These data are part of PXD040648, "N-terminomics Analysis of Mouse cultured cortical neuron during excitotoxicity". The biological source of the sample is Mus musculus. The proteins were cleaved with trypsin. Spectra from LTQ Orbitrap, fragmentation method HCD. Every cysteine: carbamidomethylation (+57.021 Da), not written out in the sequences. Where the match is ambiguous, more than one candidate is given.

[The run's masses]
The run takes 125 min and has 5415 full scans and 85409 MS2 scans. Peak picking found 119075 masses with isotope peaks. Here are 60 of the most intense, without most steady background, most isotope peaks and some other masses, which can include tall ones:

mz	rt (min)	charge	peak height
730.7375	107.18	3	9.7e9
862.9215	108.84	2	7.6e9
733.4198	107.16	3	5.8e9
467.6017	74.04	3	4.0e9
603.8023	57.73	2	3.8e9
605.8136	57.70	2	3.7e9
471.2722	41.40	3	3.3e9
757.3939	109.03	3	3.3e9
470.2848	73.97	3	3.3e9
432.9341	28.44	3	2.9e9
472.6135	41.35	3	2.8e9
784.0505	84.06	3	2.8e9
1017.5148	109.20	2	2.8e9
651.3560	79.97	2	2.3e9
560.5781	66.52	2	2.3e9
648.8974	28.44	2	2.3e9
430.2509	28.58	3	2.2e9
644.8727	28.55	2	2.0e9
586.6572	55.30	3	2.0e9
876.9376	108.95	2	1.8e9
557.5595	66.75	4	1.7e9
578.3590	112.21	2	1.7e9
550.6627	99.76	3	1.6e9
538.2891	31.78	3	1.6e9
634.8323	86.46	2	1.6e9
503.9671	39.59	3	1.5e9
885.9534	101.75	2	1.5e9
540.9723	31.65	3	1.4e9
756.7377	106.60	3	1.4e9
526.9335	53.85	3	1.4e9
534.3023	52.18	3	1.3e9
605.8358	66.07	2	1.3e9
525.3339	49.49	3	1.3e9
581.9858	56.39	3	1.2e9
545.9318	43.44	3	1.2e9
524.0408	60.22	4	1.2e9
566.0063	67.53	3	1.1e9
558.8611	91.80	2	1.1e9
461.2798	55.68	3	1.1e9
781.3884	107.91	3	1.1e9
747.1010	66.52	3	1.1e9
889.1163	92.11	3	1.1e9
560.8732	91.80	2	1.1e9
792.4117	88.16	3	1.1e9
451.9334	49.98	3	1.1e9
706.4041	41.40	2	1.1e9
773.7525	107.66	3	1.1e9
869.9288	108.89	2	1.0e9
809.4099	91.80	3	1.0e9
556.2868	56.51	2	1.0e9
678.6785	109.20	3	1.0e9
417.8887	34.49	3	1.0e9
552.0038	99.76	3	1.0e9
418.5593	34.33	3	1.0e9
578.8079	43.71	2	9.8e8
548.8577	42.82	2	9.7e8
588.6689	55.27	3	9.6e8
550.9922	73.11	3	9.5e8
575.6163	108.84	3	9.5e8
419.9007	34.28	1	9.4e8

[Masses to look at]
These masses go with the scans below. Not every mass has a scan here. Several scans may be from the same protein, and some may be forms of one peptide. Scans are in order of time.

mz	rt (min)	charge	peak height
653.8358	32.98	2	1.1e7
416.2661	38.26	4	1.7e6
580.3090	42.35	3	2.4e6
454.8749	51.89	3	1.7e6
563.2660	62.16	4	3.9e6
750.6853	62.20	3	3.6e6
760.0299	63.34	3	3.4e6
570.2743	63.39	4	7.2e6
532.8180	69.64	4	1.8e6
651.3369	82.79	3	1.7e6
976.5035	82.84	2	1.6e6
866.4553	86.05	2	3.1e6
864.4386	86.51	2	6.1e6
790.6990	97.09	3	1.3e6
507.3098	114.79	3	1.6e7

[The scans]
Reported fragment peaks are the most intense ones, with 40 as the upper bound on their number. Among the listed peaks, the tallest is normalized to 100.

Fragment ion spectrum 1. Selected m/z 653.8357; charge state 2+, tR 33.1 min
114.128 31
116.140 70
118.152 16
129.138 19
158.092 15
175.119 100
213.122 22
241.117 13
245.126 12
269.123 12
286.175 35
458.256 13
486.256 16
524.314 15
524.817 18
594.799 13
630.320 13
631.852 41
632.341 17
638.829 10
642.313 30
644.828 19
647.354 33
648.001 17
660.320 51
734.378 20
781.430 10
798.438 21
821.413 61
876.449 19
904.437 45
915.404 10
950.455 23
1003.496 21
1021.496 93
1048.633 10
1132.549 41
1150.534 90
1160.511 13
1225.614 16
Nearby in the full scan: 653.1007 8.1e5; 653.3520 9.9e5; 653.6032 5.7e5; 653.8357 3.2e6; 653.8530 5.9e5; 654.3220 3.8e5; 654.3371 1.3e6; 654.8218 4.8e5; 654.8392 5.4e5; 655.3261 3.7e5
Peak annotations:
mz,ion
175.119,y1
647.354,y5
734.378,y6
821.413,y7
950.455,y8
1021.496,y9
1150.534,y10
286.175,b2
486.256,b4
660.320,b6
904.437,b8
1003.496,b9
1132.549,b10
158.092,y1-NH3
630.320,y5-NH3
642.313,b6-H2O
129.138,a1
876.449,a8
644.828,precursor-H2O++
245.126,int. PF
Possible identities:
- [Dimethyl]-KEAESSPFVER 65%
- K[Dimethyl]EAESSPFVER 25%

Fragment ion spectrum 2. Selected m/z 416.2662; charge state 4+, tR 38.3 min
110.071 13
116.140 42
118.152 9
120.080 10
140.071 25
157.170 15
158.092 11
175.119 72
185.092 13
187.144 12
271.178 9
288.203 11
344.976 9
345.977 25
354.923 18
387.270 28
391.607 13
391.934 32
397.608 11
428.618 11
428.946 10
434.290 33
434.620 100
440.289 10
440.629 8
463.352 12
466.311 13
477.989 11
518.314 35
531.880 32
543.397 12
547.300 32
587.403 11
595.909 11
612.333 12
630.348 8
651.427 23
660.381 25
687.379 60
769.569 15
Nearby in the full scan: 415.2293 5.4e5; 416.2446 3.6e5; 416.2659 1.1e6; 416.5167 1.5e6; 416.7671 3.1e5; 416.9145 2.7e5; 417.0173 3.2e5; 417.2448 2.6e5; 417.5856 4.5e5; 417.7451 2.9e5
Peak annotations:
mz,ion
175.119,y1
288.203,y2
387.270,y3
543.397,y4
769.569,y6
463.352,y7++
531.880,y8++
354.923,y8+++
595.909,y9++
397.608,y9+++
477.989,y11+++
158.092,y1-NH3
271.178,y2-NH3
651.427,y10-NH3++
110.071,imm H
Possible identities:
- ETLQQHK[Dimethyl]LLK[Dimethyl]VIR 90%

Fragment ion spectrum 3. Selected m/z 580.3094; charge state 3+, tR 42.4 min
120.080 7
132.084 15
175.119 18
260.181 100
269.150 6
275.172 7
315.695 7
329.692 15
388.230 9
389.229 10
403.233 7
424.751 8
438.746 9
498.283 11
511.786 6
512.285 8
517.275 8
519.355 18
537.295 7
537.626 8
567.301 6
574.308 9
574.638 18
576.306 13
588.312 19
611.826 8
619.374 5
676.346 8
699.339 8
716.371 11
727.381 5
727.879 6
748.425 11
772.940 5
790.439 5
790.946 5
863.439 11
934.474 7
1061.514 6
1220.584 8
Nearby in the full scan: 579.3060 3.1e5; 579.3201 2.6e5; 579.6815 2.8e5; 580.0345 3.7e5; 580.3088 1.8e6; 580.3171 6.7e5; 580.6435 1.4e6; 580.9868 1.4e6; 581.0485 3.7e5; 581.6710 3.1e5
Peak annotations:
mz,ion
175.119,y1
388.230,y3
517.275,y4
588.312,y5
716.371,y6
863.439,y7
934.474,y8
727.381,y12++
537.295,y13+++
329.692,b5++
403.233,b6++
438.746,b7++
512.285,b8++
576.306,b9++
611.826,b10++
676.346,b11++
699.339,y6-NH3
269.150,b2-NH3
567.301,b9-H2O++
574.308,precursor-H2O+++
574.638,precursor-NH3+++
120.080,imm F
537.626,y13+++ isotope
727.879,y12++ isotope
Possible identities:
- EK[Dimethyl]SEK[Dimethyl]FAFQAEVNR 90%

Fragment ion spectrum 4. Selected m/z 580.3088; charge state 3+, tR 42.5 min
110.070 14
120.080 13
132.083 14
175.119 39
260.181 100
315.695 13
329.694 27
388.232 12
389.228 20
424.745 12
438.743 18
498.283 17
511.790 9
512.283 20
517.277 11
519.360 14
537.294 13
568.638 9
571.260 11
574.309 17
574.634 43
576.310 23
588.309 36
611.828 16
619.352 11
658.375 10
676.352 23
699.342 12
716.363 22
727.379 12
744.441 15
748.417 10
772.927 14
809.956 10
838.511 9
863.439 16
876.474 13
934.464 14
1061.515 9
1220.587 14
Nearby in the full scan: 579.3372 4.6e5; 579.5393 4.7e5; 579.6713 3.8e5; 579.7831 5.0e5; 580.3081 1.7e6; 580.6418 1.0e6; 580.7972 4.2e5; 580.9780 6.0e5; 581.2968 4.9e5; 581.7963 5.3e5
Same precursor as scan 3 and at about the same time. The peaks in common include scan 3's y3, y4, y5, y6, y7, y8, y12++ and y13+++.
Peak annotations:
mz,ion
175.119,y1
388.232,y3
517.277,y4
588.309,y5
716.363,y6
863.439,y7
934.464,y8
727.379,y12++
537.294,y13+++
658.375,b5
329.694,b5++
876.474,b7
438.743,b7++
512.283,b8++
576.310,b9++
611.828,b10++
676.352,b11++
699.342,y6-NH3
574.309,precursor-H2O+++
574.634,precursor-NH3+++
120.080,imm F
Possible identities:
- EK[Dimethyl]SEK[Dimethyl]FAFQAEVNR 90%

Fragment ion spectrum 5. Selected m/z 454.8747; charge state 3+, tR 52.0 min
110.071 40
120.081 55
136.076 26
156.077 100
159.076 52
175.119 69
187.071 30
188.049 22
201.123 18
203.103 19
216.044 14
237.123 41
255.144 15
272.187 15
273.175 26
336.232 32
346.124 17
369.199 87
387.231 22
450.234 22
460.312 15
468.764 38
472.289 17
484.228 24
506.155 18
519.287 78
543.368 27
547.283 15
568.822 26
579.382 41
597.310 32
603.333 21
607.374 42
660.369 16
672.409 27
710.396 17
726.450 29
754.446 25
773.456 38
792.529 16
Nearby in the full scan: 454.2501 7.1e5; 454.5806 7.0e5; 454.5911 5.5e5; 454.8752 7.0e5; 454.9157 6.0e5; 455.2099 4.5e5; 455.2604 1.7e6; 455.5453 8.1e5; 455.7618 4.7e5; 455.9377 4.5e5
Peak annotations:
mz,ion
175.119,y1
369.199,y3
484.228,y4
597.310,y5
710.396,y6
346.124,b3
506.155,b4
110.071,imm H
120.081,imm F
Possible identities:
- SED[Methyl]CFILDHGR 50%
- SE[Methyl]DCFILDHGR 40%

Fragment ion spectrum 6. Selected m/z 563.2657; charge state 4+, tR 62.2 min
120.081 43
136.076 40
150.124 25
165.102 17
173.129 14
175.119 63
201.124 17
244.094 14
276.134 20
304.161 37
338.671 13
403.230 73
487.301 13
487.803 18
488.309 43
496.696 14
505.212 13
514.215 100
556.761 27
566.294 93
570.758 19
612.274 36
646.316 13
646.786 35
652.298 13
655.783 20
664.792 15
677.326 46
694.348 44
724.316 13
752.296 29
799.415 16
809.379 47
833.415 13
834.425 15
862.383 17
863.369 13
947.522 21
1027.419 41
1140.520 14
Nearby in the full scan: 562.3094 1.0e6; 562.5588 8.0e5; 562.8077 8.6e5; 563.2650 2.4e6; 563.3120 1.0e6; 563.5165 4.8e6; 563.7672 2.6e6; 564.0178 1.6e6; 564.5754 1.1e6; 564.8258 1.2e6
Peak annotations:
mz,ion
175.119,y1
304.161,y2
403.230,y3
566.294,y4
694.348,y5
809.379,y6
276.134,b2
724.316,b6
1027.419,b9
514.215,b9++
1140.520,b10
570.758,b10++
664.792,b12++
677.326,y5-NH3
338.671,y5-H2O++
505.212,b9-H2O++
612.274,b11-H2O++
655.783,b12-H2O++
173.129,int. SL-CO
201.124,int. SL
244.094,int. DQ
120.081,imm F
136.076,imm Y
Possible identities:
- FQSSHHSTDITSLDQYVER 99%

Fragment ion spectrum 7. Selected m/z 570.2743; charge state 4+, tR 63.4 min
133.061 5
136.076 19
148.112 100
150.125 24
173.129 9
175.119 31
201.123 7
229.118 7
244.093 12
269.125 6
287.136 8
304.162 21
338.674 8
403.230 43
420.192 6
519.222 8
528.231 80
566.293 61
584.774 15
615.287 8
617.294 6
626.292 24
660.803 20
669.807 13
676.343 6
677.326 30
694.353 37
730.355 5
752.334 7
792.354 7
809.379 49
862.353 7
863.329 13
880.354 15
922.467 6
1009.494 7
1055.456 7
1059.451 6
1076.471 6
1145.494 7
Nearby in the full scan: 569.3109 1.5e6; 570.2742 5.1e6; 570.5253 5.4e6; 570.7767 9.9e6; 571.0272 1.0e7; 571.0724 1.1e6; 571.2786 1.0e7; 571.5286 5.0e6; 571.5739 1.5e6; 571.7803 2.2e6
Relative to scan 6, the neutral mass is about 28.03 Da heavier. Recurring here: scan 6's y1, y3, y4, y5 and y6. Moved by the same mass, divided by the ion's charge: scan 6's b2 to 304.162, b9 to 1055.456, b9++ to 528.231, b10++ to 584.774.
Peak annotations:
mz,ion
175.119,y1
403.230,y3
566.293,y4
694.353,y5
809.379,y6
922.467,y7
1009.494,y8
304.162,b2
615.287,b5
420.192,b7++
1055.456,b9
528.231,b9++
584.774,b10++
676.343,y5-H2O
677.326,y5-NH3
338.674,y5-H2O++
792.354,y6-NH3
287.136,b2-NH3
519.222,b9-H2O++
626.292,b11-H2O++
669.807,b12-H2O++
148.112,a1
173.129,int. SL-CO
201.123,int. SL
229.118,int. DI
244.093,int. DQ
136.076,imm Y
Possible identities:
- [Dimethyl]-FQSSHHSTDITSLDQYVER 90%

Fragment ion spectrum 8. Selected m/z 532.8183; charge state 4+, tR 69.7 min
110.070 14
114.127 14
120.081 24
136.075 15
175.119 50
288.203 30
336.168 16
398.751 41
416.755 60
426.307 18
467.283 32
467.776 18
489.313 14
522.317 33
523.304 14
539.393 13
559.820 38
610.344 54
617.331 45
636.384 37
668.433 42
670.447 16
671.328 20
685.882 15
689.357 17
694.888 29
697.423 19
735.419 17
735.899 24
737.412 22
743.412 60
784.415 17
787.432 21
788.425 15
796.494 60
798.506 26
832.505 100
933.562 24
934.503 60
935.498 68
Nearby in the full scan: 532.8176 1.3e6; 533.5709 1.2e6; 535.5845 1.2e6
Peak annotations:
mz,ion
175.119,y1
489.313,y4
636.384,y5
832.505,y7
416.755,y7++
933.562,y8
467.283,y8++
559.820,y10++
610.344,y11++
426.307,b4
539.393,b5
668.433,b6
796.494,b7
398.751,b7++
120.081,imm F
Possible identities:
- [Dimethyl]-AAK[Dimethyl]VLEQLTGQTPVFSK[Dimethyl]AR 90%

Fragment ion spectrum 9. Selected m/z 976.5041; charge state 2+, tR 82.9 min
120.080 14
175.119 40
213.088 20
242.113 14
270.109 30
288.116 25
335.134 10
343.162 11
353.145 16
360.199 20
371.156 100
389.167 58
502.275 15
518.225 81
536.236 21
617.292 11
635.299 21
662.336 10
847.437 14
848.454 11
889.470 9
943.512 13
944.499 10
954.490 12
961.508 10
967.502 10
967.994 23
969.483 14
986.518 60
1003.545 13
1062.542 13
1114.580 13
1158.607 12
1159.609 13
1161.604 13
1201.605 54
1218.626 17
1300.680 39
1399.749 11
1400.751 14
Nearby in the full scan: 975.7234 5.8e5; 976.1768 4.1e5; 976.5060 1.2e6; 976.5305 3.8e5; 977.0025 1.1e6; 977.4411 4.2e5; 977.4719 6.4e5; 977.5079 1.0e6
Peak annotations:
mz,ion
175.119,y1
360.199,y4
1003.545,y9
502.275,y9++
1218.626,y11
288.116,b3
389.167,b4
536.236,b5
635.299,b6
1159.609,b11
662.336,y6-NH3
889.470,y8-NH3
986.518,y9-NH3
1114.580,y10-NH3
1201.605,y11-NH3
1300.680,y12-NH3
1399.749,y13-NH3
213.088,b2-H2O
270.109,b3-H2O
371.156,b4-H2O
518.225,b5-H2O
617.292,b6-H2O
967.502,precursor-H2O++
967.994,precursor-NH3++
120.080,imm F
1400.751,y13-NH3 isotope
Possible identities:
- [Acetyl]-STGTFVVSQPLNYRGGAR 99%

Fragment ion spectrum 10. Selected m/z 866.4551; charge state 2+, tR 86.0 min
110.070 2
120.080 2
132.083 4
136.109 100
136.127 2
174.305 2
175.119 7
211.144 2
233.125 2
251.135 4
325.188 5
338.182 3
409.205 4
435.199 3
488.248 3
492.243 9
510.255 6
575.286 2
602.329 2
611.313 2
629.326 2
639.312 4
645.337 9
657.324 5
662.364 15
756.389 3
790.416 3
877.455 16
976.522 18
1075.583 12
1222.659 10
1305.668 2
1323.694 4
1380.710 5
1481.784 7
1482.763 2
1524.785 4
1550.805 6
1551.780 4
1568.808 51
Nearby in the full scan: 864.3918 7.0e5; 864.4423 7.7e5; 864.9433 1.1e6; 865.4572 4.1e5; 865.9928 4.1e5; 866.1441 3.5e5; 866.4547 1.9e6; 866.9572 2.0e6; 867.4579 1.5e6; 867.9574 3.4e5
Peak annotations:
mz,ion
175.119,y1
338.182,y2
662.364,y5
790.416,y6
877.455,y7
976.522,y8
1075.583,y9
1222.659,y10
1323.694,y11
1380.710,y12
1481.784,y13
1568.808,y14
251.135,b2
409.205,b4
510.255,b5
657.324,b6
756.389,b7
435.199,y3-NH3
645.337,y5-NH3
1550.805,y14-H2O
1551.780,y14-NH3
233.125,b2-H2O
492.243,b5-H2O
639.312,b6-H2O
136.109,a1
629.326,a6
211.144,int. PL
325.188,int. PLN
488.248,int. PLNY
120.080,imm F
Possible identities:
- [Dimethyl:2H(4)]-MSTGTFVVSQPLNYR 90%

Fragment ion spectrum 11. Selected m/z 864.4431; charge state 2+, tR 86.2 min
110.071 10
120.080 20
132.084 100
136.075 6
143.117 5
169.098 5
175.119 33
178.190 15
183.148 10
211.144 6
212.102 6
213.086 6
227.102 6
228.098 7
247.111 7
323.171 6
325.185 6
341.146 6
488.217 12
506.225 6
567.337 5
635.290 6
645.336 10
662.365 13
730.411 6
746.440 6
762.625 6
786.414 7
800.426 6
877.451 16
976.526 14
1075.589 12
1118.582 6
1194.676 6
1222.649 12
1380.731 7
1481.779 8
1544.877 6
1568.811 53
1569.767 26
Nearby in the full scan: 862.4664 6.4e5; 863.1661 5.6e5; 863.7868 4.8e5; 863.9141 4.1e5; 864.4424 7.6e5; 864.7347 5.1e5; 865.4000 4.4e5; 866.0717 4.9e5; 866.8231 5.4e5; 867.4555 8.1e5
Compared with scan 10, the neutral mass is about 4.02 Da lighter. The peaks in common include that scan's y5, y7, y8, y9, y10, y12, y13 and y14. Shifted by that mass: scan 10's b2 to 247.111, b5 to 506.225.
Peak annotations:
mz,ion
175.119,y1
662.365,y5
877.451,y7
976.526,y8
1075.589,y9
1222.649,y10
1380.731,y12
1481.779,y13
1568.811,y14
247.111,b2
506.225,b5
645.336,y5-NH3
488.217,b5-H2O
635.290,b6-H2O
132.084,a1
183.148,int. PL-CO
211.144,int. PL
120.080,imm F
136.075,imm Y
Possible identities:
- [Dimethyl]-MSTGTFVVSQPLNYR 90%

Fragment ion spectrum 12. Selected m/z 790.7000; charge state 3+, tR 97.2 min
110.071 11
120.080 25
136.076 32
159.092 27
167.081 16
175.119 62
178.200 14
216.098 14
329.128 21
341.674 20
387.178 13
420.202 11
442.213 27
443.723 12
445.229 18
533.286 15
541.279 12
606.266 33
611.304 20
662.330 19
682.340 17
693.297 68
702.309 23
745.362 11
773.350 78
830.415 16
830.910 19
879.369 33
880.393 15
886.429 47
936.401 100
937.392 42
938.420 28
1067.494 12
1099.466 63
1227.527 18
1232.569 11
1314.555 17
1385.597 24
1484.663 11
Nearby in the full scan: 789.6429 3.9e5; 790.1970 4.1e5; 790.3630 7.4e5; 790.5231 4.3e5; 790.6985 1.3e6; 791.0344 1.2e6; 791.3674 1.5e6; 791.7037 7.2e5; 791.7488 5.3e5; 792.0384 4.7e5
Peak annotations:
mz,ion
175.119,y1
606.266,y5
693.297,y6
879.369,y7
936.401,y8
1099.466,y9
1227.527,y10
1314.555,y11
1385.597,y12
1484.663,y13
445.229,b4
702.309,b6
773.350,b7
886.429,b8
216.098,int. SQ
329.128,int. PCA
442.213,int. PCAL
541.279,int. PCALV
136.076,imm Y
159.092,imm W
Possible identities:
- LTE[Methyl]SPCALVASQYGWSGNMER 85%

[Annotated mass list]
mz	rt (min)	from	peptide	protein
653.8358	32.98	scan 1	[Dimethyl]-KEAESSPFVER (site uncertain)	Hsp90b1
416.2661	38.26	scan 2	ETLQQHK[Dimethyl]LLK[Dimethyl]VIR	Hsp90b1
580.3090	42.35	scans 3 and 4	EK[Dimethyl]SEK[Dimethyl]FAFQAEVNR	Hsp90b1
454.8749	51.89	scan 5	SED[Methyl]CFILDHGR (site uncertain)	Gsn
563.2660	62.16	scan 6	FQSSHHSTDITSLDQYVER	Hsp90b1
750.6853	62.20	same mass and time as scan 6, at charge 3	FQSSHHSTDITSLDQYVER	Hsp90b1
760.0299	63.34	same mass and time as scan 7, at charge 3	[Dimethyl]-FQSSHHSTDITSLDQYVER	Hsp90b1
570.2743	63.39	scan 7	[Dimethyl]-FQSSHHSTDITSLDQYVER	Hsp90b1
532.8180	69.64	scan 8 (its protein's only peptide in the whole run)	[Dimethyl]-AAK[Dimethyl]VLEQLTGQTPVFSK[Dimethyl]AR	Rpl11 (rests on one peptide)
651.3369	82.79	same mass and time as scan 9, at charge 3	[Acetyl]-STGTFVVSQPLNYRGGAR	Aldh9a1
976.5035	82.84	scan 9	[Acetyl]-STGTFVVSQPLNYRGGAR	Aldh9a1
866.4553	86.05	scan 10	[Dimethyl:2H(4)]-MSTGTFVVSQPLNYR	Aldh9a1
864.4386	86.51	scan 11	[Dimethyl]-MSTGTFVVSQPLNYR	Aldh9a1
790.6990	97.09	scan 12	LTE[Methyl]SPCALVASQYGWSGNMER	Hsp90b1
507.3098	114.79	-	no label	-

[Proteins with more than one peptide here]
- Scans 1, 2, 3, 4, 6, 7 and 12: 5 peptides of Endoplasmin (Hsp90b1, P08113). These scans cover residues 71-84, 449-461, 512-530, 547-557 and 640-660 of its 802 residues.
- Scans 9, 10 and 11: 2 peptides of 4-trimethylaminobutyraldehyde dehydrogenase (Aldh9a1, Q9JLJ2). These scans cover residues 1-19 of its 494 residues.